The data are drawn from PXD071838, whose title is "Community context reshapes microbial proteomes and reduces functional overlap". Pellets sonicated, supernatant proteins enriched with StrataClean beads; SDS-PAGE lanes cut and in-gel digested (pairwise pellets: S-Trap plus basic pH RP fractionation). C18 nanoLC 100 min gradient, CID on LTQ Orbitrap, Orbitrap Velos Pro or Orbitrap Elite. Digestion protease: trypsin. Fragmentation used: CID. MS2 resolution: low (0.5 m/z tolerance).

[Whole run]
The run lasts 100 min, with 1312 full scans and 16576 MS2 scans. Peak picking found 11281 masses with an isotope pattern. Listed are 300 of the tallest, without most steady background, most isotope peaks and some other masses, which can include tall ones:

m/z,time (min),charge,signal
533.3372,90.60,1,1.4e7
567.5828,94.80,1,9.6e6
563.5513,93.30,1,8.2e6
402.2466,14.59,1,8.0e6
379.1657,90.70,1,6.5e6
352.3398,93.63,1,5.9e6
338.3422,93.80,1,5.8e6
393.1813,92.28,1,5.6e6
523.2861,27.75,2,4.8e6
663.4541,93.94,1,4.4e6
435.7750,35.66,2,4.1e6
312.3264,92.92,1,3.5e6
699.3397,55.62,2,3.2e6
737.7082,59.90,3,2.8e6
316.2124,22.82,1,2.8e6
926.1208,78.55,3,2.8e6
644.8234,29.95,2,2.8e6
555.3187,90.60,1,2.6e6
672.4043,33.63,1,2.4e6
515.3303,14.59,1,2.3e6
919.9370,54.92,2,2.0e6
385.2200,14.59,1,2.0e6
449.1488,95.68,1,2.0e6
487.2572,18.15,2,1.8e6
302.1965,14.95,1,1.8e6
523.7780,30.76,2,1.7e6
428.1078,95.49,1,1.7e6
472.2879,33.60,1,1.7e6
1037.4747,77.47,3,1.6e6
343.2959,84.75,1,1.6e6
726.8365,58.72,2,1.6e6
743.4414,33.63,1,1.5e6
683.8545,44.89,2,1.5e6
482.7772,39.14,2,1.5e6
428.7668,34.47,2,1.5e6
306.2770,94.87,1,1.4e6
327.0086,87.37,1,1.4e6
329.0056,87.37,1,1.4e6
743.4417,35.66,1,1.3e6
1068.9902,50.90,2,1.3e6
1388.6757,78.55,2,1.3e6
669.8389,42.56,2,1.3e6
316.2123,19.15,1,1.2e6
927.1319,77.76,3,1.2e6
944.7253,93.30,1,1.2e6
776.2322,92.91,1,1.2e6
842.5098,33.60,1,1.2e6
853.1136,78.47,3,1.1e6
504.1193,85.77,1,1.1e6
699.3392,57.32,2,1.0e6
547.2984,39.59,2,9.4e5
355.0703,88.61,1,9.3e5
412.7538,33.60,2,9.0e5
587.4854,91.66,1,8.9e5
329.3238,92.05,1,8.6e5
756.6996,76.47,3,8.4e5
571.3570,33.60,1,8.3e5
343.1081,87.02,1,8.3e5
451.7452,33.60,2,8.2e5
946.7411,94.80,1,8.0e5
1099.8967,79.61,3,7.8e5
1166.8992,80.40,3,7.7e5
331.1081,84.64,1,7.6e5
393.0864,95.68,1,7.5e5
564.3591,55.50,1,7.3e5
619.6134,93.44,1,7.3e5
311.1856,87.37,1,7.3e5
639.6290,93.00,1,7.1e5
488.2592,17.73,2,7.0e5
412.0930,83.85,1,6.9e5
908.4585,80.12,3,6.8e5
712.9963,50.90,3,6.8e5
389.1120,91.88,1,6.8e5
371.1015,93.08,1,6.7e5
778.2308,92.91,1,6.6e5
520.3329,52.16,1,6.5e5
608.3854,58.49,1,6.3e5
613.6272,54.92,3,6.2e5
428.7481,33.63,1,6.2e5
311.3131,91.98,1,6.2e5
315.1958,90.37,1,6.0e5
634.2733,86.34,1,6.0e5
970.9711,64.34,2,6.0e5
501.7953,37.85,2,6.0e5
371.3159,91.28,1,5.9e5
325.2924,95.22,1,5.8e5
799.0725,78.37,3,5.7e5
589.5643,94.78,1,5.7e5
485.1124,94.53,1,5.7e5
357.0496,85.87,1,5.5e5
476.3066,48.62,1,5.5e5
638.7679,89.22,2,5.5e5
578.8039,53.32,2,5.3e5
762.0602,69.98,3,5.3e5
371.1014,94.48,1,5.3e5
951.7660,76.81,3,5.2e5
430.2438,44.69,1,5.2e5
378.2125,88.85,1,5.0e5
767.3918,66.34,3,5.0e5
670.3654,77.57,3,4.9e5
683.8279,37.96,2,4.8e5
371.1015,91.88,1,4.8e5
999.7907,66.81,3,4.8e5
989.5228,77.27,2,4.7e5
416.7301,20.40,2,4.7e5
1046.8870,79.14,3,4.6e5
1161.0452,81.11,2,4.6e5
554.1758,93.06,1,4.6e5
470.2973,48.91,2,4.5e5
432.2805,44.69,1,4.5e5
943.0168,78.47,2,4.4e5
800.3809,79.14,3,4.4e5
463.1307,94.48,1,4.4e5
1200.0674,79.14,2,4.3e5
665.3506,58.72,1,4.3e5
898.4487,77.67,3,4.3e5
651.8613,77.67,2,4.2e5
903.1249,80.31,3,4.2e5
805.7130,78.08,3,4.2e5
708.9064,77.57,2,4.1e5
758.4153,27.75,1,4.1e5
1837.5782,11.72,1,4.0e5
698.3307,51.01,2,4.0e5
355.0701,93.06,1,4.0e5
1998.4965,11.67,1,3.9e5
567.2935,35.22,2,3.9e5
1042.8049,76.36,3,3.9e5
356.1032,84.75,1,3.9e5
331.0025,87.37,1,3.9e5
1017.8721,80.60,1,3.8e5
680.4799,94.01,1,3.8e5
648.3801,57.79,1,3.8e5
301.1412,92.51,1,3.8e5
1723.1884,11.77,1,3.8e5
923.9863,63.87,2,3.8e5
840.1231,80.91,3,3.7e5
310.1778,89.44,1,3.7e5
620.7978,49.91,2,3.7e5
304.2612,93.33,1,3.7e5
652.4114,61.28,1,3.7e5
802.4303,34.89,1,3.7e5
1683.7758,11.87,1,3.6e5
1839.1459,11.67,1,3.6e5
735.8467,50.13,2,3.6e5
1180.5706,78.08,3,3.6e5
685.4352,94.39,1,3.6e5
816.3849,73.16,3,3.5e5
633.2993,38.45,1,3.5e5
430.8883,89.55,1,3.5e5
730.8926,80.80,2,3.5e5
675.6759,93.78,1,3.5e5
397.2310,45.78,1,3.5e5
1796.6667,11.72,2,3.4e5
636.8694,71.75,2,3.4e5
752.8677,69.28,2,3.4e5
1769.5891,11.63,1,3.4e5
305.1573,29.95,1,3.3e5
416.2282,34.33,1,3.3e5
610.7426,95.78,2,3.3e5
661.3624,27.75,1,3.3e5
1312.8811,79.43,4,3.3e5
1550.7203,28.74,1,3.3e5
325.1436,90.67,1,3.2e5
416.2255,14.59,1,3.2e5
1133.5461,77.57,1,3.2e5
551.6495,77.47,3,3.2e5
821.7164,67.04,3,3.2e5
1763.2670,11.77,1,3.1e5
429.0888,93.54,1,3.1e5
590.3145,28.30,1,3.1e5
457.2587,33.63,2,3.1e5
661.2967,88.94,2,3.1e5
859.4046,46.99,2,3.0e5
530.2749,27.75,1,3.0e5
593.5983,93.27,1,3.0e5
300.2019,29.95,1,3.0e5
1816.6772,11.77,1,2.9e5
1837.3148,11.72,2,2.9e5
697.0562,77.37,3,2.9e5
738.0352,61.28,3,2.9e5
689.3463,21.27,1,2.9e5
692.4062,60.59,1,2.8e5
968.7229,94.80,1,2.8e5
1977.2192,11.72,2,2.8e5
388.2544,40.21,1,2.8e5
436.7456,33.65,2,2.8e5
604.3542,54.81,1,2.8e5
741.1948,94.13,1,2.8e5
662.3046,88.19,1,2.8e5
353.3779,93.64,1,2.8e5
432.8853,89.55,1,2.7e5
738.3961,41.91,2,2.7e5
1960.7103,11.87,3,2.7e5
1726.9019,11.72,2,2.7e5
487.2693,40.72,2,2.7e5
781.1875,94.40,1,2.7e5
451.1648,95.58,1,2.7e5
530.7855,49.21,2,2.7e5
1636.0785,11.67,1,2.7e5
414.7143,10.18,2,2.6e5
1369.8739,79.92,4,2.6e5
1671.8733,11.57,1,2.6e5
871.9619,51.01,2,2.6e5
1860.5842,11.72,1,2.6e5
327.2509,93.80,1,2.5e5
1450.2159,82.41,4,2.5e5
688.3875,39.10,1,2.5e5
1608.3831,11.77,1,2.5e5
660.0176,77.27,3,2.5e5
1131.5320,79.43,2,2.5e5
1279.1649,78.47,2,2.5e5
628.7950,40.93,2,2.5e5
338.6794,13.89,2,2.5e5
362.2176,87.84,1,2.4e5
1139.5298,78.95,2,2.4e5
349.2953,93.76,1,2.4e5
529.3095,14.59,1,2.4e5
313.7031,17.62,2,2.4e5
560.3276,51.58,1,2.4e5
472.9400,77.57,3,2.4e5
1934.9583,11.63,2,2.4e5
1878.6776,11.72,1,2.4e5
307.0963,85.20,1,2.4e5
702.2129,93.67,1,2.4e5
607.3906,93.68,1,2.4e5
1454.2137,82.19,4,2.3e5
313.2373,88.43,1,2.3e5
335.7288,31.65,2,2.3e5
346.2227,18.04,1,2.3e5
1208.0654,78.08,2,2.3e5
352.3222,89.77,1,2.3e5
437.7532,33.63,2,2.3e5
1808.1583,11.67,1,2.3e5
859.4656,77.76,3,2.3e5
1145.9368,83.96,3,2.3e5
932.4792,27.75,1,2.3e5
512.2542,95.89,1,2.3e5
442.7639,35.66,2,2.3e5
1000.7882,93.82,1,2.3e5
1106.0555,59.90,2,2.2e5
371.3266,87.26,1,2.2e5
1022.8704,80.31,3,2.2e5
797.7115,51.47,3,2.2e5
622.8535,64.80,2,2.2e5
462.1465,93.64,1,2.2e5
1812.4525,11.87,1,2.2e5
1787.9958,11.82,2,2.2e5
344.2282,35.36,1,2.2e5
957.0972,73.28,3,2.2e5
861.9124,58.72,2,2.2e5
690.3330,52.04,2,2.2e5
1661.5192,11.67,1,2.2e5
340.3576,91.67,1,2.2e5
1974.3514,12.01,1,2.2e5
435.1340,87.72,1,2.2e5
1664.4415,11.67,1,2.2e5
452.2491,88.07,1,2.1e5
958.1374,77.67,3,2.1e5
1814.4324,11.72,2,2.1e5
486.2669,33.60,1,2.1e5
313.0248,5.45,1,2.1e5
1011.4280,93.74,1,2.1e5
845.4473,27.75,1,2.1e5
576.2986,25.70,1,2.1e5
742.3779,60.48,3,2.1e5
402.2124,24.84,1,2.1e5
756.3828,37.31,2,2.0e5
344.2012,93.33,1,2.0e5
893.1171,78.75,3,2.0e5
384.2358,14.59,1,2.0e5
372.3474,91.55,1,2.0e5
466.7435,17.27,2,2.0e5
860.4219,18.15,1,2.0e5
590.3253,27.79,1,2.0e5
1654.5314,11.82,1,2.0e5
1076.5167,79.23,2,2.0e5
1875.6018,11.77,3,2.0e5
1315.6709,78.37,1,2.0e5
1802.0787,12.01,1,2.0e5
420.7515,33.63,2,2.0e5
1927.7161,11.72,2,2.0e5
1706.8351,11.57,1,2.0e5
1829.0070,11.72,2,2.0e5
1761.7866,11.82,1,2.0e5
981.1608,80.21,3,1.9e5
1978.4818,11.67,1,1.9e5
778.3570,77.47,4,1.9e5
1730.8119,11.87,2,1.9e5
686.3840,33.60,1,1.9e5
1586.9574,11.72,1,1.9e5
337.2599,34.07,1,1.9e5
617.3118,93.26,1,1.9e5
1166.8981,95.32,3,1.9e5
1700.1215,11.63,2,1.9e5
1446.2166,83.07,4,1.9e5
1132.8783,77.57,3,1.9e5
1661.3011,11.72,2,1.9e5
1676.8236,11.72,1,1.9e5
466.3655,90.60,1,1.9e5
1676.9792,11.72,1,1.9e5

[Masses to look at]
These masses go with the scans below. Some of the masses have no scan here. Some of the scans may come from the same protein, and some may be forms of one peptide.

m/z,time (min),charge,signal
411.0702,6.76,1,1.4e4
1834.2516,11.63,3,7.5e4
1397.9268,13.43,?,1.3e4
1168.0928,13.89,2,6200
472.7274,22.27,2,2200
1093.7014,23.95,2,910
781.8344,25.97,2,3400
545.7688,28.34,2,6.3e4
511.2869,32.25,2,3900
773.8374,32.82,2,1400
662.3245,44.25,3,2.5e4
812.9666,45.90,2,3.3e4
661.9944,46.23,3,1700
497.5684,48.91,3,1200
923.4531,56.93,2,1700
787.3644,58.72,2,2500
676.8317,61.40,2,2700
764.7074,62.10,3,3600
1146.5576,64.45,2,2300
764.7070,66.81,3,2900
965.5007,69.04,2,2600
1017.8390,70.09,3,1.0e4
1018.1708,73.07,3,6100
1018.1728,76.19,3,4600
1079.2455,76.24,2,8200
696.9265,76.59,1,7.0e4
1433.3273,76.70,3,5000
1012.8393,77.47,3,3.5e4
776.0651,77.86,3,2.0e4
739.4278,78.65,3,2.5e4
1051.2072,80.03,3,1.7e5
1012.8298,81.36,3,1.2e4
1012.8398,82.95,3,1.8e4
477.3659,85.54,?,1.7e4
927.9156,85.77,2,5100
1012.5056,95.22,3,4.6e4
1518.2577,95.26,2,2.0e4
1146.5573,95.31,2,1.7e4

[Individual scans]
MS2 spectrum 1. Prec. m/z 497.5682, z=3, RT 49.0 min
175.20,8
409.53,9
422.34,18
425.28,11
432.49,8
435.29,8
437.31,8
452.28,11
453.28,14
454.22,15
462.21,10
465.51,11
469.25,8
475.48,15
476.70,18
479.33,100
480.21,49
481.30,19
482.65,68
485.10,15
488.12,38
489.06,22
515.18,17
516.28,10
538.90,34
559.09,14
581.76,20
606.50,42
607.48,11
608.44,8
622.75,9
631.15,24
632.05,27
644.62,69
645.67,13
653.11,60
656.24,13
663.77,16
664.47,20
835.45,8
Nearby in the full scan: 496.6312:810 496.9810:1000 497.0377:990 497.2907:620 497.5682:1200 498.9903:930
Explained peaks: 422.34 y4; 656.24 y6 +YA; 479.33 y9 2+ +DGE; 653.11 y12 2+ +PHL; 835.45 b8; 644.62 b12 2+; 663.77 b13-H2O 2+
First choice: DAPHLDGEYAAFGK (highly likely)
From: Peptidyl-prolyl cis-trans isomerase (SAMN02745229_03218, A0A1M6BU61, Butyrivibrio fibrisolvens)

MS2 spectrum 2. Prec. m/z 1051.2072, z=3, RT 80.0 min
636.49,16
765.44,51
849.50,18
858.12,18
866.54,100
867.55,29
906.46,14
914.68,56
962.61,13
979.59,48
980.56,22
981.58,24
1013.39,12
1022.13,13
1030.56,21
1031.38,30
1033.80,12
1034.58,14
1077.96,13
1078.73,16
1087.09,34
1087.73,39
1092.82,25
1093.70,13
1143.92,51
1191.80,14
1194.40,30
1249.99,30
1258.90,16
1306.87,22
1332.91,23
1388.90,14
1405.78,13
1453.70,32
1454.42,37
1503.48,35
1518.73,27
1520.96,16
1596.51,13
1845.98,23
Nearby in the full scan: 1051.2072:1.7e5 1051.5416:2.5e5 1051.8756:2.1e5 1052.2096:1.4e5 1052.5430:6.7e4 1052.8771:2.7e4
Explained peaks: 636.49 y5; 765.44 y6 +E; 866.54 y7 +T; 979.59 y8 +L; 1092.82 y9 +I; 1191.80 y10 +V; 1306.87 y11 +D; 1520.96 y13 +TI; 1405.78 b13; 1518.73 b14 +I; 1845.98 b17 +LTI; 1030.56 b19 2+ +DV; 1087.09 b20 2+ +I; 1143.92 b21 2+ +L; 1194.40 b22 2+ +T; 1258.90 b23 2+ +E; 1453.70 b26 2+ +FNE; 1503.48 b27 2+ +V; 849.50 y7-NH3; 962.61 y8-NH3; 858.12 b16-H2O 2+; 914.68 b17-H2O 2+; 1249.99 b23-H2O 2+; 867.55 y7 isotope; 980.56 y8 isotope; 1093.70 y9 isotope
First choice: M[Oxidation]TNLLENAQSGTEILTIDVILTEFNEVK (highly likely)
From: Uncharacterized protein (SAMN02745229_01662, A0A1M5YPY8, Butyrivibrio fibrisolvens)

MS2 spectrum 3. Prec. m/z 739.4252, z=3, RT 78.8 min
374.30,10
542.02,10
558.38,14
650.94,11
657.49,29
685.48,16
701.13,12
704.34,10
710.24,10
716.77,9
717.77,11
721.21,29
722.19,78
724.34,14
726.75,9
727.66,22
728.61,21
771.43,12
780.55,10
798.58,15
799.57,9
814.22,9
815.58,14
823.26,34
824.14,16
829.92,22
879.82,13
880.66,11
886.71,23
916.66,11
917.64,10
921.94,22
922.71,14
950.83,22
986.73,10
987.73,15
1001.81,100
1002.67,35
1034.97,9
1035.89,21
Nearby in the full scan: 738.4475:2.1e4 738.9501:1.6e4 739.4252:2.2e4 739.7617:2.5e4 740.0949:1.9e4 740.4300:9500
Explained peaks: 374.30 y4; 558.38 y6 +IA; 657.49 y7 +V; 815.58 y9 +SA; 916.66 y10 +T; 987.73 y11 +A; 710.24 y15 2+; 823.26 y17 2+ +II; 685.48 b7; 798.58 b8 +I; 542.02 b11 2+ +GNL; 650.94 b13 2+ +FA; 886.71 b18 2+; 1035.89 b22 2+; 780.55 b8-H2O or b16 2+; 950.83 b20 2+ or y20-H2O 2+; 799.57 b8 isotope
First choice: IGQSSVIIGNLFATSAVIAGAVK (highly likely)
From: Polymer-forming protein (SAMN02745229_03304, A0A1M6CB64, Butyrivibrio fibrisolvens)

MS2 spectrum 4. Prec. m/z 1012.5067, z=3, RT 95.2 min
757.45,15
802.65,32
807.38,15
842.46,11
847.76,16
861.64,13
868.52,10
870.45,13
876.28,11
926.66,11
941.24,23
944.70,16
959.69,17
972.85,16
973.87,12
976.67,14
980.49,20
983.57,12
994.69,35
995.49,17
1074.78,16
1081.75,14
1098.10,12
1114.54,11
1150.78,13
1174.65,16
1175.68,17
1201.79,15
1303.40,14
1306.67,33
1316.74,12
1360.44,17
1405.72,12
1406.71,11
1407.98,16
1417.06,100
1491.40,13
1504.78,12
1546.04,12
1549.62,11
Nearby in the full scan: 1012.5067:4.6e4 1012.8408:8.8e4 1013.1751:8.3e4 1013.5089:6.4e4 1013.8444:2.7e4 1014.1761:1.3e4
Explained peaks: 802.65 y8; 959.69 y19 2+; 1074.78 y21 2+ +TE; 1174.65 y23 2+ +SI; 1175.68 b12; 1306.67 b13 +M; 1405.72 b14 +V; 1504.78 b15 +V; 1360.44 b27 2+; 1417.06 b28 2+ +I; 870.45 b9-H2O; 1407.98 b28-H2O 2+; 757.45 b8-H2O or y15-H2O 2+; 1406.71 b14 isotope
First choice: VATDETASITEGMVVNGDIQTTGSLDLIGK (highly likely)
From: Polymer-forming protein (SAMN02745229_03304, A0A1M6CB64, Butyrivibrio fibrisolvens)

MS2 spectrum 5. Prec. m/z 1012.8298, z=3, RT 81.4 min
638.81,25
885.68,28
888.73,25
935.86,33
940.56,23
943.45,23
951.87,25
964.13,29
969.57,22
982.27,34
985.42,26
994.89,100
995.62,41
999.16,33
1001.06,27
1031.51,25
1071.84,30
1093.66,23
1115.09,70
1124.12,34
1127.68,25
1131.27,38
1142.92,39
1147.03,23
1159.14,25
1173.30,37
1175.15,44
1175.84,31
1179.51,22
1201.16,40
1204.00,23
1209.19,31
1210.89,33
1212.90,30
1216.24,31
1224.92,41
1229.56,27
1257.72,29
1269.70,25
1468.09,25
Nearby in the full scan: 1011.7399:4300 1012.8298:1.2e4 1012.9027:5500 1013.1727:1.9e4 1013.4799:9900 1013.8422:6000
Explained peaks: 1175.15 y23 2+; 1210.89 y24 2+ +A
First choice: VATDETASITEGMVVN[Deamidated]GDIQTTGSLDLIGK (less likely) or VATDETASITEGMVVNGDIQ[Deamidated]TTGSLDLIGK (less likely)
From: Polymer-forming protein (SAMN02745229_03304, A0A1M6CB64, Butyrivibrio fibrisolvens), if the peptide is right

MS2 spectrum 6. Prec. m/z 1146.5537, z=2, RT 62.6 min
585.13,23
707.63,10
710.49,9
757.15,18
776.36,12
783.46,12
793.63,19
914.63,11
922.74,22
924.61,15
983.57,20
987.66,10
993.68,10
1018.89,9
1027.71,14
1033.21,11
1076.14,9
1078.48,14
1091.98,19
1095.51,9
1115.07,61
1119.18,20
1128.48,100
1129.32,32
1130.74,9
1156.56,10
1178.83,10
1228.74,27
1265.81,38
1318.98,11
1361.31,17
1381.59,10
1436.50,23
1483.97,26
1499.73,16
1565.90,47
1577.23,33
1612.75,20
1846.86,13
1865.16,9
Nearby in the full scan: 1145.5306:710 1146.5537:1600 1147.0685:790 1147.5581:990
Explained peaks: 793.63 y7; 922.74 y8 +E; 993.68 y9 +A; 1178.83 y11 +NA; 1265.81 y12 +S; 1565.90 y15 +EGN; 783.46 y15 2+; 1865.16 y18 +GEI; 983.57 y19 2+ +T; 1033.21 y20 2+ +V; 1027.71 b10; 1228.74 b12 +SN; 1499.73 b15 +AAE; 1612.75 b16 +I; 710.49 b7-NH3; 1846.86 b18 or y18-H2O
First choice: LNVTGEIEGNSNAAEIYAEAAR (almost certain)
From: Polymer-forming protein (SAMN02745229_03304, A0A1M6CB64, Butyrivibrio fibrisolvens)

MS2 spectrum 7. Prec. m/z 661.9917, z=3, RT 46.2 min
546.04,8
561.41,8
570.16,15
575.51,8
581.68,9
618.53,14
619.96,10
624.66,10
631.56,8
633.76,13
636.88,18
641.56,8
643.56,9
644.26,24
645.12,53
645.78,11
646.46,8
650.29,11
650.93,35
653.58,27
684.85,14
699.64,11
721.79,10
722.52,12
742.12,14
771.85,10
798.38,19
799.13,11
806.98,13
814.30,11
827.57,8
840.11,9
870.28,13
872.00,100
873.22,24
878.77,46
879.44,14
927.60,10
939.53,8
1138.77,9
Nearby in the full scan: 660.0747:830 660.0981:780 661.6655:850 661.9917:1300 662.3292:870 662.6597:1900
Explained peaks: 633.76 y11 2+; 742.12 y13 2+ +DT; 798.38 y14 2+ +L; 872.00 y15 2+ +M[Oxidation]; 636.88 b11 2+
First choice: LQM[Oxidation]LDTKPTIDESSFSR (highly likely)
From: Uncharacterized membrane protein YfhO (SAMN02745229_02204, A0A1M5ZF11, Butyrivibrio fibrisolvens)

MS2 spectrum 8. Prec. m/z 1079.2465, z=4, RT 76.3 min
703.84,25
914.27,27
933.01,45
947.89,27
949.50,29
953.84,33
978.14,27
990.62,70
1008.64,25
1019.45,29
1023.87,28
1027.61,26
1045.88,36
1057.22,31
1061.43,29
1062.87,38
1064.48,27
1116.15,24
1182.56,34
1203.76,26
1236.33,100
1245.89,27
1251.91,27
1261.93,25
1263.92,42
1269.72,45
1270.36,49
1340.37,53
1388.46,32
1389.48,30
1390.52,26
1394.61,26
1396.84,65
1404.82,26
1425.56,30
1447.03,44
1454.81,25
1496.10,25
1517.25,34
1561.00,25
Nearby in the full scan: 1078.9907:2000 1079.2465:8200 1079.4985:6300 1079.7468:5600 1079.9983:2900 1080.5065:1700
Explained peaks: 949.50 y9; 703.84 y14 2+; 947.89 y18 2+; 1425.56 y27 2+; 1404.82 y39 3+; 1340.37 b24 2+; 1396.84 b25 2+ +I; 1561.00 b29 2+; 1061.43 y10-NH3; 1064.48 y20-H2O 2+; 1203.76 y22-H2O 2+
First choice: TIGQDINSDYEQVALANGYDHNFIIDGGVDEVGNATGQM[Oxidation]R at M+1 (less likely) or TIGQDINSDYEQVALAN[Deamidated]GYDHNFIIDGGVDEVGNATGQM[Oxidation]R (less likely) or SNNGYYTYDSSAPNTPGSAVTLSDADKNALYDVYHKADTK (less likely) or TIGQDIN[Deamidated]SDYEQVALANGYDHNFIIDGGVDEVGNATGQM[Oxidation]R (less likely)
From: Aldose 1-epimerase (SAMN02745229_02094, A0A1M5Z9G9, Butyrivibrio fibrisolvens), if the peptide is right

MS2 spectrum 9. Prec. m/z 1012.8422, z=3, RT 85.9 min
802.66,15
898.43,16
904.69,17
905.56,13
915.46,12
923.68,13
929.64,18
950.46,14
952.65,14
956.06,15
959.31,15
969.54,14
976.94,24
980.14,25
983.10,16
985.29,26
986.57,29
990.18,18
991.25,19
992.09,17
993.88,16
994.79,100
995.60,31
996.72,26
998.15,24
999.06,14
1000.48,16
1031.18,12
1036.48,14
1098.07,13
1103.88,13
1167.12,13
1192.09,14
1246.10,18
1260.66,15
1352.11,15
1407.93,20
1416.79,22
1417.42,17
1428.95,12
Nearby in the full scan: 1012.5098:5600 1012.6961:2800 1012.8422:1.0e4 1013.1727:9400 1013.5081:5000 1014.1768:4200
Explained peaks: 802.66 y8; 1260.66 y25 2+; 952.65 b19 2+; 1416.79 b28 2+
First choice: VATDETASITEGMVVNGDIQTTGSLDLIGK at M+1 (about even)
From: Polymer-forming protein (SAMN02745229_03304, A0A1M6CB64, Butyrivibrio fibrisolvens), if the peptide is right

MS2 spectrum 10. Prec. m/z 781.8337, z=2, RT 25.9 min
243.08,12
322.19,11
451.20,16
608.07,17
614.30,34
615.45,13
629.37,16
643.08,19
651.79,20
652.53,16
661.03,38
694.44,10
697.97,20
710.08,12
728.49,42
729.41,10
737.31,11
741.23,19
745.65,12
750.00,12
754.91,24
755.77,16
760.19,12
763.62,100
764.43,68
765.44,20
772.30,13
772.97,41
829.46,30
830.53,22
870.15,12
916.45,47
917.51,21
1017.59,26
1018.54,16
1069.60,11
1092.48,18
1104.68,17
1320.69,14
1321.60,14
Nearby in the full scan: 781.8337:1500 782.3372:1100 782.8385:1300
Explained peaks: 322.19 y2 +M[Oxidation]R; 451.20 y3 +E; 614.30 y4 +Y; 728.49 y5 +N; 829.46 y6 +T; 916.45 y7 +S; 1017.59 y8 +T; 1104.68 y9 +S; 1320.69 y11 +TD; 661.03 y11 2+; 243.08 b2 +IE; 629.37 b6-H2O; 772.97 parent-H2O 2+; 615.45 y4 isotope; 729.41 y5 isotope; 917.51 y7 isotope; 1018.54 y8 isotope; 1321.60 y11 isotope
First choice: IETDSTSTNYEM[Oxidation]R (almost certain)
From: Uncharacterized membrane protein YfhO (SAMN02745229_02204, A0A1M5ZF11, Butyrivibrio fibrisolvens)

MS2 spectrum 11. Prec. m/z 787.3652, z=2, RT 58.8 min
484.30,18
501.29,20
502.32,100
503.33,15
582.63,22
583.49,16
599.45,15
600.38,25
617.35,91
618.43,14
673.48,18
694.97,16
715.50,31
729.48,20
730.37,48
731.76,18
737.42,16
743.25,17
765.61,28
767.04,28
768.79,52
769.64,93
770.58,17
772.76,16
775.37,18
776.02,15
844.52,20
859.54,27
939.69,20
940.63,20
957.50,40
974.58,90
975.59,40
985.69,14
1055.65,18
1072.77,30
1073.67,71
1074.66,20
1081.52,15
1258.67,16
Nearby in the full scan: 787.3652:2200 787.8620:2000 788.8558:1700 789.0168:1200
Explained peaks: 502.32 y4; 617.35 y5 +D; 730.37 y6 +I; 859.54 y7 +E; 974.58 y8 +D; 1073.67 y9 +V; 1258.67 y11 +NA; 673.48 y12 2+ +S; 501.29 b5; 600.38 b6 +V; 715.50 b7 +D; 844.52 b8 +E; 957.50 b9 +I; 599.45 y5-H2O; 484.30 b5-NH3 or y4-H2O; 1055.65 b10-NH3 or y9-H2O; 503.33 y4 isotope; 618.43 y5 isotope; 975.59 y8 isotope; 1074.66 y9 isotope
First choice: DLSNAVDEIDPEEK (almost certain)
From: Polymer-forming protein (SAMN02745229_03304, A0A1M6CB64, Butyrivibrio fibrisolvens)

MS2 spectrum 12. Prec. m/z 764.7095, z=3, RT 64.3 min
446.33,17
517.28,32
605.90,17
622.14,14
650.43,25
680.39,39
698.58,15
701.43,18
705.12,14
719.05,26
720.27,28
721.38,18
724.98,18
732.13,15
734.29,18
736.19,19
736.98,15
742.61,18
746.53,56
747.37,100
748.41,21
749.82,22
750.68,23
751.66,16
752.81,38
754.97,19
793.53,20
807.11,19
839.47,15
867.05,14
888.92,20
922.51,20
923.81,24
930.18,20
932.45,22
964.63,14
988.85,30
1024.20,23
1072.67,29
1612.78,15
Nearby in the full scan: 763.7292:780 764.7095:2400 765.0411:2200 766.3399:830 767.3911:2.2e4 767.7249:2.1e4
Same neutral mass as scan 6, in a different charge state, but 2 min later. Shared peaks include that scan's b16, y7 and y8.
Explained peaks: 446.33 y4; 517.28 y5 +A; 680.39 y6 +Y; 793.53 y7 +I; 922.51 y8 +E; 719.05 y14 2+; 650.43 b13 2+; 750.68 b15 2+ +AE; 1612.78 b16 +I; 807.11 b16 2+; 888.92 b17 2+ +Y; 988.85 b19 2+ +AE; 839.47 b8-NH3; 605.90 b12-H2O 2+; 923.81 b18 2+ or y18-H2O 2+; 1024.20 b20 2+ or y20-H2O 2+
First choice: LNVTGEIEGNSNAAEIYAEAAR (highly likely)
From: Polymer-forming protein (SAMN02745229_03304, A0A1M6CB64, Butyrivibrio fibrisolvens)

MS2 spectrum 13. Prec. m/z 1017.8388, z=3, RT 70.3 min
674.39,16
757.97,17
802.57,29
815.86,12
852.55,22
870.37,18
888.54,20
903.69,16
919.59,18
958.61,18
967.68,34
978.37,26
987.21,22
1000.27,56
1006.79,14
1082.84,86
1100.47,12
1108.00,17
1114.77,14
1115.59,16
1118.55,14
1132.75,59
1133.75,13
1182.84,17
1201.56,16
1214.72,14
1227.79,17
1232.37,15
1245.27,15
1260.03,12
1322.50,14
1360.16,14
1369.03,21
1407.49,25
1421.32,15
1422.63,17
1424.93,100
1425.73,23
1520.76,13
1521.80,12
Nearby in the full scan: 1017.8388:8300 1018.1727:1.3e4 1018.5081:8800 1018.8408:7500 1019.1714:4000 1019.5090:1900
Compared with scan 4, the neutral mass is about 16.00 Da heavier. Shared peaks include scan 4's y8. Shifted by that mass, divided by the ion's charge: that scan's b13 to 1322.50, b15 to 1520.76, b28 2+ to 1424.93, y19 2+ to 967.68, y21 2+ to 1082.84.
Explained peaks: 802.57 y8; 903.69 y9 +T; 1132.75 y11 +QT; 815.86 y16 2+; 967.68 y19 2+ +GM[Oxidation]V; 1082.84 y21 2+ +TE; 1182.84 y23 2+ +SI; 888.54 b9; 1118.55 b11 +TE; 1322.50 b13 +GM[Oxidation]; 1520.76 b15 +VV; 1424.93 b28 2+; 1114.77 y11-H2O; 1115.59 y11-NH3; 1227.79 y12-H2O; 1245.27 b25-H2O 2+; 1133.75 y11 isotope; 1521.80 b15 isotope
First choice: VATDETASITEGM[Oxidation]VVNGDIQTTGSLDLIGK (highly likely)
From: Polymer-forming protein (SAMN02745229_03304, A0A1M6CB64, Butyrivibrio fibrisolvens)

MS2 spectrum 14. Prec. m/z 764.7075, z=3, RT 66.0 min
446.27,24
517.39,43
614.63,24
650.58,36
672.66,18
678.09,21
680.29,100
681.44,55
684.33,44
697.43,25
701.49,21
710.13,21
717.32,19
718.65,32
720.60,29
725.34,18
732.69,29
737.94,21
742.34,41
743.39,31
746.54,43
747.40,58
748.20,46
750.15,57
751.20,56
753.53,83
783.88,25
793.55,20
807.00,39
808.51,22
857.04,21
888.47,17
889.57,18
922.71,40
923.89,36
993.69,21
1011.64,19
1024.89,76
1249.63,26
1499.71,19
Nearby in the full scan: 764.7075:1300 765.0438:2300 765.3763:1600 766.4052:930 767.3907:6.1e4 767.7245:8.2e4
The same precursor as scan 12, but 2 min later. The peaks in common include scan 12's b16 2+, b17 2+, y4, y5, y6, y7, y8 and y14 2+.
Explained peaks: 446.27 y4; 517.39 y5 +A; 680.29 y6 +Y; 793.55 y7 +I; 922.71 y8 +E; 993.69 y9 +A; 718.65 y14 2+; 650.58 b13 2+; 1499.71 b15 +AE; 750.15 b15 2+; 807.00 b16 2+ +I; 888.47 b17 2+ +Y; 710.13 y14-H2O 2+; 614.63 b6 or b12 2+; 681.44 y6 isotope
First choice: LNVTGEIEGNSNAAEIYAEAAR (highly likely)
From: Polymer-forming protein (SAMN02745229_03304, A0A1M6CB64, Butyrivibrio fibrisolvens)

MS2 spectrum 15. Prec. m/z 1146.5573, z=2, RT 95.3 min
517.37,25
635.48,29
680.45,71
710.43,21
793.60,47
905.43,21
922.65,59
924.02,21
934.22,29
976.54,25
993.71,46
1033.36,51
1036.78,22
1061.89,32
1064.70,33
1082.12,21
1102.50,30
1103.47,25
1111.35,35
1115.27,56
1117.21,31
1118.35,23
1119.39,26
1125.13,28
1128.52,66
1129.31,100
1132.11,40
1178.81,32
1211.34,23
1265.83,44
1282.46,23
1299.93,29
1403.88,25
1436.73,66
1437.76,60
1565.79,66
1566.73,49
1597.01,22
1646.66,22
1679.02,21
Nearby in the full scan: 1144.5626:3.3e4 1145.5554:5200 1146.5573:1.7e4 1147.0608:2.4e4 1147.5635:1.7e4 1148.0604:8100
Same neutral mass as scan 14, in a different charge state, but 29 min later. The peaks in common include scan 14's y5, y6, y7, y8 and y9.
Explained peaks: 517.37 y5; 680.45 y6 +Y; 793.60 y7 +I; 922.65 y8 +E; 993.71 y9 +A; 1064.70 y10 +A; 1178.81 y11 +N; 1265.83 y12 +S; 1436.73 y14 +GN; 1565.79 y15 +E; 1679.02 y16 +I; 1033.36 y20 2+; 1299.93 b13; 976.54 y9-NH3; 710.43 b7-NH3; 1437.76 y14 isotope; 1566.73 y15 isotope
First choice: LNVTGEIEGNSNAAEIYAEAAR (almost certain)
From: Polymer-forming protein (SAMN02745229_03304, A0A1M6CB64, Butyrivibrio fibrisolvens)

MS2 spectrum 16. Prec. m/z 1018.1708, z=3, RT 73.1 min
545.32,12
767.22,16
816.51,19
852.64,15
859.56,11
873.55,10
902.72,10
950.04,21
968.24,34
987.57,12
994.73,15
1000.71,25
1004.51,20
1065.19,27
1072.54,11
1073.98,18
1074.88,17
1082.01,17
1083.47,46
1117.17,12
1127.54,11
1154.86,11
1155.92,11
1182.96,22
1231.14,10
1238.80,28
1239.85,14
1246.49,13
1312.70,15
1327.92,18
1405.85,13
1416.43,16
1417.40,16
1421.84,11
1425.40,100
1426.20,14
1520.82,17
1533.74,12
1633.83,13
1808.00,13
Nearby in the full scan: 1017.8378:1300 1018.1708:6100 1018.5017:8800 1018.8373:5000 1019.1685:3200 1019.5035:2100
Compared with scan 13, this peptide measures about 1.00 Da heavier. Recurring here: that scan's b15, b28 2+ and y23 2+.
Explained peaks: 545.32 y5; 1004.51 y10; 767.22 y15 2+; 816.51 y16 2+ +V; 968.24 y19 2+ +GM[Oxidation]V; 1083.47 y21 2+ +TE; 1182.96 y23 2+ +SI; 1421.84 b14; 1520.82 b15 +V; 1154.86 b23 2+; 1425.40 b28 2+; 987.57 y10-NH3; 1073.98 y21-H2O 2+; 1117.17 b22-H2O 2+; 1416.43 b28-H2O 2+
First choice: VATDETASITEGM[Oxidation]VVN[Deamidated]GDIQTTGSLDLIGK (more likely than not) or VATDETASITEGM[Oxidation]VVNGDIQ[Deamidated]TTGSLDLIGK (less likely)
From: Polymer-forming protein (SAMN02745229_03304, A0A1M6CB64, Butyrivibrio fibrisolvens), if the peptide is right

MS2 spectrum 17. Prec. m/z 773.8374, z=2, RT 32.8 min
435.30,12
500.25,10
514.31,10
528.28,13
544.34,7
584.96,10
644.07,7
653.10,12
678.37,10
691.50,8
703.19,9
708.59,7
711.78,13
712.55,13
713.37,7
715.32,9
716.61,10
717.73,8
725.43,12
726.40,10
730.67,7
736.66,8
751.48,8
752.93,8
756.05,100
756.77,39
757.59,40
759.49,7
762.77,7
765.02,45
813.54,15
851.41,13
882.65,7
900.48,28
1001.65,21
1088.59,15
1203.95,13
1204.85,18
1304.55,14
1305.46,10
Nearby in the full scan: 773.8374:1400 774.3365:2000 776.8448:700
Against scan 10, the neutral mass is about 15.99 Da lighter. Shifted by that mass: scan 10's y3 to 435.30, y6 to 813.54, y7 to 900.48, y8 to 1001.65, y9 to 1088.59.
Explained peaks: 435.30 y3 +EMR; 813.54 y6 +TNY; 900.48 y7 +S; 1001.65 y8 +T; 1088.59 y9 +S; 1304.55 y11 +TD; 653.10 y11 2+; 882.65 y7-H2O; 644.07 y11-H2O 2+; 708.59 y12-H2O 2+; 528.28 b5-H2O; 765.02 parent-H2O 2+; 1305.46 y11 isotope
First choice: IETDSTSTNYEMR (almost certain)
From: Uncharacterized membrane protein YfhO (SAMN02745229_02204, A0A1M5ZF11, Butyrivibrio fibrisolvens)

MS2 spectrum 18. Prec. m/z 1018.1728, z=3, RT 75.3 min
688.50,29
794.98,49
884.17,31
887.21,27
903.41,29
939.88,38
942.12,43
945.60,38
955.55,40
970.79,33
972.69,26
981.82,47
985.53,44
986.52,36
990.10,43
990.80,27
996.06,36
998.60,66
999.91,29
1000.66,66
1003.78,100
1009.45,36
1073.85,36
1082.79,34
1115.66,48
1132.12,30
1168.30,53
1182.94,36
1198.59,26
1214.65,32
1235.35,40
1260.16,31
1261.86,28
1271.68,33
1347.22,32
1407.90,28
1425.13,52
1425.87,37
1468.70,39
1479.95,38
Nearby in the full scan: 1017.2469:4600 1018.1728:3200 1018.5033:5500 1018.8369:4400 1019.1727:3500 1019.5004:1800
Explained peaks: none
First choice: no confident match

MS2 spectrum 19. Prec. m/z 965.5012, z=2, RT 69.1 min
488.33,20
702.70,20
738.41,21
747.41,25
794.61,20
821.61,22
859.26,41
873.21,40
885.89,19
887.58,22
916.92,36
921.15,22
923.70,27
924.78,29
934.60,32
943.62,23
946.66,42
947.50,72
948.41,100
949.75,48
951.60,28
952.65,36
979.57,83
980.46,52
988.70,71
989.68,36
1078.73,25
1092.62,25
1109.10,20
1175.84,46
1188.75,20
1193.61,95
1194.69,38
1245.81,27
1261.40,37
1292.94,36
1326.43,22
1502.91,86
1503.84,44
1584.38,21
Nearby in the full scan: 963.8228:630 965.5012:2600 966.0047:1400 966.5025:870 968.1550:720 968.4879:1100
Explained peaks: 747.41 y7; 979.57 y9 +TM; 1092.62 y10 +I; 1193.61 y11 +T; 1292.94 y12 +V; 1502.91 y14 +PI; 873.21 y16 2+ +QN; 951.60 b9; 921.15 y17-H2O 2+; 821.61 b8-NH3; 934.60 b9-NH3; 923.70 a9; 980.46 y9 isotope; 1194.69 y11 isotope; 1503.84 y14 isotope
First choice: ANQNPIVTITMESGDVIK (highly likely)
From: Peptidyl-prolyl cis-trans isomerase (SAMN02745229_03218, A0A1M6BU61, Butyrivibrio fibrisolvens)

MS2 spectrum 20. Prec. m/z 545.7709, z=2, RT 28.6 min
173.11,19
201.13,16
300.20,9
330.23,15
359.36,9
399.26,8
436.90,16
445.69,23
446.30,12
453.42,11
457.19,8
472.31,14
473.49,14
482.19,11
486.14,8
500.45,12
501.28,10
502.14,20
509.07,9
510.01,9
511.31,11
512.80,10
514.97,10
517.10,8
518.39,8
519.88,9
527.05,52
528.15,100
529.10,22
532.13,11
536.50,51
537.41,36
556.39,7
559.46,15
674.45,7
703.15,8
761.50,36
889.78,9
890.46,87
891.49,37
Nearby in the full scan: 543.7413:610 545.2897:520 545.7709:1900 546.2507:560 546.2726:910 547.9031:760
Explained peaks: 472.31 y4; 559.46 y5 +S; 674.45 y6 +D; 761.50 y7 +S; 890.46 y8 +E; 445.69 y8 2+; 201.13 b2 +TV; 330.23 b3 +E; 532.13 b5 +SD; 486.14 y9-H2O 2+; 399.26 b4-H2O; 173.11 a2; 536.50 parent-H2O 2+; 891.49 y8 isotope
First choice: TVESDSPLSR (almost certain)
From: Uncharacterized membrane protein YfhO (SAMN02745229_02204, A0A1M5ZF11, Butyrivibrio fibrisolvens)

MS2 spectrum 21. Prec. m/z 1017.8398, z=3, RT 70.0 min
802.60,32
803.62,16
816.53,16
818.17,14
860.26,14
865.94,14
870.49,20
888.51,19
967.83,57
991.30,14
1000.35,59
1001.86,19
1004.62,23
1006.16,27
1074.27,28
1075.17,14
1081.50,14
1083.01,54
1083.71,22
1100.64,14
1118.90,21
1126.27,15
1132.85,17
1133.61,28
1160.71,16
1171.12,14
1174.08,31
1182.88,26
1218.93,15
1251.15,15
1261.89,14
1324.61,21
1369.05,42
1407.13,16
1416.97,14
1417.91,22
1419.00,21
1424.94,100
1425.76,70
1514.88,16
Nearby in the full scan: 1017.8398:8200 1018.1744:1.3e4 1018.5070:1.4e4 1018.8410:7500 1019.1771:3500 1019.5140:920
Same precursor as scan 13 and at about the same time. Recurring here: scan 13's b9, b28 2+, y8, y11, y19 2+, y21 2+ and y23 2+.
Explained peaks: 802.60 y8; 1004.62 y10 +TT; 1132.85 y11 +Q; 1417.91 y14 +GDI; 865.94 y17 2+ +VVN; 967.83 y19 2+ +GM[Oxidation]; 1083.01 y21 2+ +TE; 1182.88 y23 2+ +SI; 888.51 b9; 818.17 b16 2+; 1424.94 b28 2+; 870.49 b9-H2O; 1100.64 b11-H2O; 803.62 y8 isotope; 1419.00 y14 isotope
First choice: VATDETASITEGM[Oxidation]VVNGDIQTTGSLDLIGK (highly likely)
From: Polymer-forming protein (SAMN02745229_03304, A0A1M6CB64, Butyrivibrio fibrisolvens)

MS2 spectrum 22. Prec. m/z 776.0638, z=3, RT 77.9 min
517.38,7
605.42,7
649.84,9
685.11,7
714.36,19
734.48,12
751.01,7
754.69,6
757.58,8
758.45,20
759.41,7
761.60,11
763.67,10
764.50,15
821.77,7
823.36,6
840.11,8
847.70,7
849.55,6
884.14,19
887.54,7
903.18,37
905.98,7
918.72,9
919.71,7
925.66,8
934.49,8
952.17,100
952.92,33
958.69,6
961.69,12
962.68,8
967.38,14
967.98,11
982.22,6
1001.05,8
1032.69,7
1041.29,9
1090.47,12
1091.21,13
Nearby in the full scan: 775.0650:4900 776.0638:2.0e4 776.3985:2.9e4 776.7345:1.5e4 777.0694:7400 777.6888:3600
Explained peaks: 734.48 y6; 847.70 y7 +I; 961.69 y8 +N; 761.60 y13 2+; 605.42 b5; 1041.29 b18 2+; 1090.47 b19 2+ +V; 958.69 b17-H2O 2+; 962.68 y8 isotope
First choice: NDM[Oxidation]EVTVLNYGINIQNVFVK (highly likely)
From: Aldose 1-epimerase (SAMN02745229_02094, A0A1M5Z9G9, Butyrivibrio fibrisolvens)

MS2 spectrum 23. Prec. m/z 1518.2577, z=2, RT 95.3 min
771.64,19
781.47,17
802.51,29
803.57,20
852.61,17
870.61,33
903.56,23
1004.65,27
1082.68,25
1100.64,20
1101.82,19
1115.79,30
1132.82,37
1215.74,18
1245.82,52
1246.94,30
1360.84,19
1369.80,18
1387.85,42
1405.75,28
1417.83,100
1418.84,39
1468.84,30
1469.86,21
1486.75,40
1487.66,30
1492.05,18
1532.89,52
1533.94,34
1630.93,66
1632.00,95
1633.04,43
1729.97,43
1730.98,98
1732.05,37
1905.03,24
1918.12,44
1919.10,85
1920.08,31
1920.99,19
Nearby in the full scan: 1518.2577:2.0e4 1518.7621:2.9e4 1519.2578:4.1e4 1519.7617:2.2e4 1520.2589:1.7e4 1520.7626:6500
Compared with scan 13, the neutral mass is about 15.99 Da lighter. Shared peaks include that scan's y8, y9 and y11.
Explained peaks: 802.51 y8; 903.56 y9 +T; 1004.65 y10 +T; 1132.82 y11 +Q; 1245.82 y12 +I; 1360.84 y13 +D; 1417.83 y14 +G; 1630.93 y16 +VN; 1729.97 y17 +V; 1918.12 y19 +GM; 1468.84 y29 2+; 1405.75 b14; 1100.64 b11-H2O; 1486.75 b15-H2O; 1246.94 y12 isotope; 1418.84 y14 isotope; 1487.66 b15-H2O isotope
First choice: VATDETASITEGMVVNGDIQTTGSLDLIGK (highly likely)
From: Polymer-forming protein (SAMN02745229_03304, A0A1M6CB64, Butyrivibrio fibrisolvens)

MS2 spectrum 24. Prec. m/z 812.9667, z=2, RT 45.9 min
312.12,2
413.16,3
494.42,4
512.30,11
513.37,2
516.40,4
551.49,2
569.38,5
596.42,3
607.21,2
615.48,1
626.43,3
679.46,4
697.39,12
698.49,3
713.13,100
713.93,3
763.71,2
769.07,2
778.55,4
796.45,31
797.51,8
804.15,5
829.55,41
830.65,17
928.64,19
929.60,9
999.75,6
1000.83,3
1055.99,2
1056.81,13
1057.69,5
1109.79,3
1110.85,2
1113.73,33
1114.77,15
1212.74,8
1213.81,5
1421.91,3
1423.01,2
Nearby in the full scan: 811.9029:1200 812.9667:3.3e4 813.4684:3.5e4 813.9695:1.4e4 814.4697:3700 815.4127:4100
Explained peaks: none
First choice: none found

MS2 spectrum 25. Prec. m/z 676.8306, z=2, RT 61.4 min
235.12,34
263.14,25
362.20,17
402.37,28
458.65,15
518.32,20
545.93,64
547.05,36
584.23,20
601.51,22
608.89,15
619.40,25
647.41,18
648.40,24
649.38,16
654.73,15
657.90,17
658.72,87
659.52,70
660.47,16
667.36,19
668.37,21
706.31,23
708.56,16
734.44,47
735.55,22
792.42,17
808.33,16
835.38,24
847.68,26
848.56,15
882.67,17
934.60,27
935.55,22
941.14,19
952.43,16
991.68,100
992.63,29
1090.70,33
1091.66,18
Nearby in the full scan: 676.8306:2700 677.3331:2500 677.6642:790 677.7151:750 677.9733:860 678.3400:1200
Explained peaks: 518.32 y4; 647.41 y5 +E; 734.44 y6 +S; 847.68 y7 +L; 934.60 y8 +S; 991.68 y9 +G; 1090.70 y10 +V; 545.93 y10 2+; 263.14 b2 +DF; 362.20 b3 +V; 619.40 b6 +GSL; 706.31 b7 +S; 835.38 b8 +E; 601.51 b6-H2O; 235.12 a2; 735.55 y6 isotope; 848.56 y7 isotope; 992.63 y9 isotope; 1091.66 y10 isotope
First choice: DFVGSLSEEELK (almost certain)
From: Polyhydroxyalkanoate synthesis regulator phasin (SAMN02745229_01668, A0A1M5YSG6, Butyrivibrio fibrisolvens)

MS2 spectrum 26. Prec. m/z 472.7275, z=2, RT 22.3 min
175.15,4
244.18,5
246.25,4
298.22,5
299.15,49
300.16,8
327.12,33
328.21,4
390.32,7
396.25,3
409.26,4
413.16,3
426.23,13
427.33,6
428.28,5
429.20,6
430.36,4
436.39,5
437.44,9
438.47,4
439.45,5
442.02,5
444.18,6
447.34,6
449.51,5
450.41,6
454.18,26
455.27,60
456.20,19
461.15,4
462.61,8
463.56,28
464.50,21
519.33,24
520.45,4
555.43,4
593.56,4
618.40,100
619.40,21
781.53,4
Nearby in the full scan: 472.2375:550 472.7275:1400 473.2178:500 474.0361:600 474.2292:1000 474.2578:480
Explained peaks: 175.15 y1 +R; 390.32 y3 +NT; 519.33 y4 +E; 618.40 y5 +V; 781.53 y6 +Y; 327.12 b2 +YY; 426.23 b3 +V; 555.43 b4 +E; 299.15 a2; 463.56 parent-H2O 2+; 520.45 y4 isotope; 619.40 y5 isotope
First choice: YYVENTR (highly likely)
From: Uncharacterized membrane protein YfhO (SAMN02745229_02204, A0A1M5ZF11, Butyrivibrio fibrisolvens)

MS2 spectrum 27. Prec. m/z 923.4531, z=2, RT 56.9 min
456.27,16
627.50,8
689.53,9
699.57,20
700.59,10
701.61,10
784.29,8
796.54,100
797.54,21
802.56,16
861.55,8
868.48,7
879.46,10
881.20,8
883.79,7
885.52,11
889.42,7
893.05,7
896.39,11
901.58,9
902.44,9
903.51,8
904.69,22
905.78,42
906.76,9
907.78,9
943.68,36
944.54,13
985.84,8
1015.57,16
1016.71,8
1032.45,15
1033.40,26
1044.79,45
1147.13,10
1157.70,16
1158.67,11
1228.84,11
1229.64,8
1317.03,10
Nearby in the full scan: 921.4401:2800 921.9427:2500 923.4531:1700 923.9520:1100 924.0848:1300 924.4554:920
Explained peaks: 699.57 y7; 796.54 y8 +P; 943.68 y9 +F; 1044.79 y10 +T; 1157.70 y11 +L; 1228.84 y12 +A; 689.53 b7; 802.56 b8 +L; 885.52 b9-H2O; 700.59 y7 isotope; 797.54 y8 isotope; 944.54 y9 isotope; 1158.67 y11 isotope; 1229.64 y12 isotope
First choice: EAENSSALTFPDGAPIAR (highly likely)
From: Polymer biosynthesis protein, WecB/TagA/CpsF family (SAMN02745229_02915, A0A1M6A9I8, Butyrivibrio fibrisolvens)

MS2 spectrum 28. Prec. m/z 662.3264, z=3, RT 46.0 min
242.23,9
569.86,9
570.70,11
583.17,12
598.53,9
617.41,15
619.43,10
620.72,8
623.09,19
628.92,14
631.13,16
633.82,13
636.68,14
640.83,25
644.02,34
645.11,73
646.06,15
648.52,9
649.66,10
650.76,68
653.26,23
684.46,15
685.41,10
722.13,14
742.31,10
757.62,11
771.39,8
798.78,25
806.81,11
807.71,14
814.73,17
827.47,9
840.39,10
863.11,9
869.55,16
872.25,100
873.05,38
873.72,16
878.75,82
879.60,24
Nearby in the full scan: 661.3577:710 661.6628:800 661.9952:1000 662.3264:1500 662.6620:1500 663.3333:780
Explained peaks: 583.17 y5; 827.47 y7 +DE; 569.86 y10 2+ +PTI; 633.82 y11 2+ +K; 684.46 y12 2+ +T; 742.31 y13 2+ +D; 798.78 y14 2+ +L; 872.25 y15 2+ +M[Oxidation]; 242.23 b2 +LQ; 617.41 b5 +M[Oxidation]LD; 636.68 b11 2+
First choice: LQM[Oxidation]LDTKPTIDESSFSR at M+1 (almost certain)
From: Uncharacterized membrane protein YfhO (SAMN02745229_02204, A0A1M5ZF11, Butyrivibrio fibrisolvens)

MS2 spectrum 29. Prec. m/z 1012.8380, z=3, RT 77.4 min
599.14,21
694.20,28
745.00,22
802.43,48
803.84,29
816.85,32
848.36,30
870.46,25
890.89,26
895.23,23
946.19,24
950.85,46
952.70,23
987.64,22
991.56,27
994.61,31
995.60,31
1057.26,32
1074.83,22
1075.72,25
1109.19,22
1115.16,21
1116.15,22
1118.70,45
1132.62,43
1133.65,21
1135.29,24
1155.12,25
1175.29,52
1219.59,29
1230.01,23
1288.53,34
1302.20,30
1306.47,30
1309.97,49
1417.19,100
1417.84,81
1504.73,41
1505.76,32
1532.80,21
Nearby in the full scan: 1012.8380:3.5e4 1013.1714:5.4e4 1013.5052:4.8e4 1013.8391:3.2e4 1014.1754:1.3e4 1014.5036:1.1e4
Relative to scan 23, the neutral mass is about 0.99 Da heavier. The peaks in common include scan 23's y8, y11 and y14.
Explained peaks: 802.43 y8; 1132.62 y11 +QTT; 1417.84 y14 +GDI; 1532.80 y15 +N[Deamidated]; 816.85 y16 2+ +V; 1074.83 y21 2+; 1175.29 y23 2+ +SI; 1306.47 b13; 1504.73 b15 +VV; 1417.19 b28 2+; 987.64 y10-NH3; 599.14 b6-H2O; 870.46 b9-H2O; 1288.53 b13-H2O; 1109.19 b22-H2O 2+; 1133.65 y11 isotope; 1505.76 b15 isotope
First choice: VATDETASITEGMVVN[Deamidated]GDIQTTGSLDLIGK (highly likely)
From: Polymer-forming protein (SAMN02745229_03304, A0A1M6CB64, Butyrivibrio fibrisolvens)

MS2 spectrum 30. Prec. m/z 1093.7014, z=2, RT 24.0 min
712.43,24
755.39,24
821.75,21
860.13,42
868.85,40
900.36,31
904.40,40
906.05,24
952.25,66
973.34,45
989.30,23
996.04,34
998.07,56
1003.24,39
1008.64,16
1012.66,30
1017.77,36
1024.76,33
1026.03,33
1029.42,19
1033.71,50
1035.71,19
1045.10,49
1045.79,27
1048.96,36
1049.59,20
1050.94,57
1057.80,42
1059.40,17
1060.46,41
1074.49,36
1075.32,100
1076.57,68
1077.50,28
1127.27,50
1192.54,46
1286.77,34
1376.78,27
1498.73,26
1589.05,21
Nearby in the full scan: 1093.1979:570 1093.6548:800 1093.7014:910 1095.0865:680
Explained peaks: none
First choice: no reliable match

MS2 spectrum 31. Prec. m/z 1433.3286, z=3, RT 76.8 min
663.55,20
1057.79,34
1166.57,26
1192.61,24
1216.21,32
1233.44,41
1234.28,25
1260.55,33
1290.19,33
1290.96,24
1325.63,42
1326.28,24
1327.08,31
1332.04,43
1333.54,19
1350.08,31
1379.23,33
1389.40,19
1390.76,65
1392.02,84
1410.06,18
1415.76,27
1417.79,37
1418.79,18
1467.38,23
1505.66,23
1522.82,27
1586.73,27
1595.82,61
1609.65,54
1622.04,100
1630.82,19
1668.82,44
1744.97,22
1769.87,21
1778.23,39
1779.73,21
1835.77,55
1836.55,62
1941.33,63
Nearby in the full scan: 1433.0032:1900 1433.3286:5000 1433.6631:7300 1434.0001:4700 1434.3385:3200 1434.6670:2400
Explained peaks: 663.55 y6; 1333.54 y13; 1390.76 y14 +G; 1505.66 y15 +D; 1233.44 y23 2+; 1290.19 y24 2+ +N; 1325.63 y25 2+ +A; 1417.79 y27 2+ +AL; 1467.38 y28 2+ +V; 1595.82 y30 2+ +EQ; 1778.23 y33 2+ +SDY; 1835.77 y34 2+ +N; 1586.73 y30-H2O 2+; 1630.82 b15-NH3
First choice: TIGQDINSDYEQVALANGYDHNFIIDGGVDEVGNATGQMR at M+1 (about even) or TIGQDIN[Deamidated]SDYEQVALANGYDHNFIIDGGVDEVGNATGQMR (less likely)
From: Aldose 1-epimerase (SAMN02745229_02094, A0A1M5Z9G9, Butyrivibrio fibrisolvens)

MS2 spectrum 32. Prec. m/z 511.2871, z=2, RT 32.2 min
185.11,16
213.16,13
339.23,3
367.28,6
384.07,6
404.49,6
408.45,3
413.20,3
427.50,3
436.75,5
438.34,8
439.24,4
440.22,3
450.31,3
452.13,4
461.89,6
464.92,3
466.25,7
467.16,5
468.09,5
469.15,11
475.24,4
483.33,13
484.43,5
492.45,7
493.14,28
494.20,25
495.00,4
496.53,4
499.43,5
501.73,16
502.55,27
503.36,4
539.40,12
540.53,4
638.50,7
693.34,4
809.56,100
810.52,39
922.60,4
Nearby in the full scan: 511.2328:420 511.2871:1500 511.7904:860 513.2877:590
Explained peaks: 438.34 y4; 539.40 y5 +T; 809.56 y8 +GNV; 922.60 y9 +I; 461.89 y9 2+; 213.16 b2 +VI; 483.33 b5 +GNV; 466.25 b5-NH3; 185.11 a2; 502.55 parent-H2O 2+; 484.43 b5 isotope; 540.53 y5 isotope; 810.52 y8 isotope
First choice: VIGNVTAYGK (almost certain)
From: Polymer-forming protein (SAMN02745229_03304, A0A1M6CB64, Butyrivibrio fibrisolvens)

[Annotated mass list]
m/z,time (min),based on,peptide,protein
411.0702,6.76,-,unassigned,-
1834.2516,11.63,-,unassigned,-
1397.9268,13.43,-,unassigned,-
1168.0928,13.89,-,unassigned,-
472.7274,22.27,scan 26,YYVENTR,Uncharacterized membrane protein YfhO (A0A1M5ZF11)
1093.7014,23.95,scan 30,unassigned,-
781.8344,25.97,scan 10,IETDSTSTNYEM[Oxidation]R,Uncharacterized membrane protein YfhO (A0A1M5ZF11)
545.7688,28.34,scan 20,TVESDSPLSR,Uncharacterized membrane protein YfhO (A0A1M5ZF11)
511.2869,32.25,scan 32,VIGNVTAYGK,Polymer-forming protein (A0A1M6CB64)
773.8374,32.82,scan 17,IETDSTSTNYEMR,Uncharacterized membrane protein YfhO (A0A1M5ZF11)
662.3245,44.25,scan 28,LQM[Oxidation]LDTKPTIDESSFSR at M+1,Uncharacterized membrane protein YfhO (A0A1M5ZF11)
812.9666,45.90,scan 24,unassigned,-
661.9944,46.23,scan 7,LQM[Oxidation]LDTKPTIDESSFSR,Uncharacterized membrane protein YfhO (A0A1M5ZF11)
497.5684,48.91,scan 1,DAPHLDGEYAAFGK,Peptidyl-prolyl cis-trans isomerase (A0A1M6BU61)
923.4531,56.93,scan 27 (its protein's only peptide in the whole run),EAENSSALTFPDGAPIAR,"Polymer biosynthesis protein, WecB/TagA/CpsF family (A0A1M6A9I8) (rests on one peptide)"
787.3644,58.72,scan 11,DLSNAVDEIDPEEK,Polymer-forming protein (A0A1M6CB64)
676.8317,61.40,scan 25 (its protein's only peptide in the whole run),DFVGSLSEEELK,Polyhydroxyalkanoate synthesis regulator phasin (A0A1M5YSG6) (rests on one peptide)
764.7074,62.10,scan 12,LNVTGEIEGNSNAAEIYAEAAR,Polymer-forming protein (A0A1M6CB64)
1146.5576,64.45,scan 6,LNVTGEIEGNSNAAEIYAEAAR,Polymer-forming protein (A0A1M6CB64)
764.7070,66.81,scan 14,LNVTGEIEGNSNAAEIYAEAAR,Polymer-forming protein (A0A1M6CB64)
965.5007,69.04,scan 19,ANQNPIVTITMESGDVIK,Peptidyl-prolyl cis-trans isomerase (A0A1M6BU61)
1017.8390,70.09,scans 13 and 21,VATDETASITEGM[Oxidation]VVNGDIQTTGSLDLIGK,Polymer-forming protein (A0A1M6CB64)
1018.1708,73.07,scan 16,VATDETASITEGM[Oxidation]VVN[Deamidated]GDIQTTGSLDLIGK (uncertain),"Polymer-forming protein (A0A1M6CB64), if the peptide is right"
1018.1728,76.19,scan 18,unassigned,-
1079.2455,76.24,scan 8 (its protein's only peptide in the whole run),TIGQDINSDYEQVALANGYDHNFIIDGGVDEVGNATGQM[Oxidation]R at M+1 (only a guess),"Aldose 1-epimerase (A0A1M5Z9G9), if the peptide is right (rests on one peptide)"
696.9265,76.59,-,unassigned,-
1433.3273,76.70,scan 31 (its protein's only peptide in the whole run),TIGQDINSDYEQVALANGYDHNFIIDGGVDEVGNATGQMR at M+1 (uncertain),Aldose 1-epimerase (A0A1M5Z9G9) (rests on one peptide)
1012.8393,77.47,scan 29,VATDETASITEGMVVN[Deamidated]GDIQTTGSLDLIGK,Polymer-forming protein (A0A1M6CB64)
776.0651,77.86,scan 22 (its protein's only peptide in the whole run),NDM[Oxidation]EVTVLNYGINIQNVFVK,Aldose 1-epimerase (A0A1M5Z9G9) (rests on one peptide)
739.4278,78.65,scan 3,IGQSSVIIGNLFATSAVIAGAVK,Polymer-forming protein (A0A1M6CB64)
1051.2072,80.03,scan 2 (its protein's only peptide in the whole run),M[Oxidation]TNLLENAQSGTEILTIDVILTEFNEVK,Uncharacterized protein (A0A1M5YPY8) (rests on one peptide)
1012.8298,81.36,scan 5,VATDETASITEGMVVN[Deamidated]GDIQTTGSLDLIGK (only a guess),"Polymer-forming protein (A0A1M6CB64), if the peptide is right"
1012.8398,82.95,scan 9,VATDETASITEGMVVNGDIQTTGSLDLIGK at M+1 (uncertain),"Polymer-forming protein (A0A1M6CB64), if the peptide is right"
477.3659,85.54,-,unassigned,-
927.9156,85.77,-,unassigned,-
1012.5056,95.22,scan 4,VATDETASITEGMVVNGDIQTTGSLDLIGK,Polymer-forming protein (A0A1M6CB64)
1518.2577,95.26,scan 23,VATDETASITEGMVVNGDIQTTGSLDLIGK,Polymer-forming protein (A0A1M6CB64)
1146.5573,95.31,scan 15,LNVTGEIEGNSNAAEIYAEAAR,Polymer-forming protein (A0A1M6CB64)

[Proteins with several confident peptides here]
- Scans 1 and 19: 2 peptides of Peptidyl-prolyl cis-trans isomerase (SAMN02745229_03218, A0A1M6BU61, Butyrivibrio fibrisolvens). These scans cover residues 2-19 and 115-128 of its 177 residues.
- Scans 3, 4, 6, 11, 12, 13, 14, 15, 21, 23, 29 and 32: 5 peptides of Polymer-forming protein (SAMN02745229_03304, A0A1M6CB64, Butyrivibrio fibrisolvens). These scans cover residues 10-23, 214-275 and 288-310 of its 368 residues. Scans 5, 9 and 16 may belong here too.
- Scans 7, 10, 17, 20, 26 and 28: 4 peptides of Uncharacterized membrane protein YfhO (SAMN02745229_02204, A0A1M5ZF11, Butyrivibrio fibrisolvens). These scans cover residues 509-538, 568-577 and 588-594 of its 812 residues.
- Scans 22 and 31: 2 peptides of Aldose 1-epimerase (SAMN02745229_02094, A0A1M5Z9G9, Butyrivibrio fibrisolvens). These scans cover residues 26-45 and 232-271 of its 355 residues. Scan 8 may belong here too.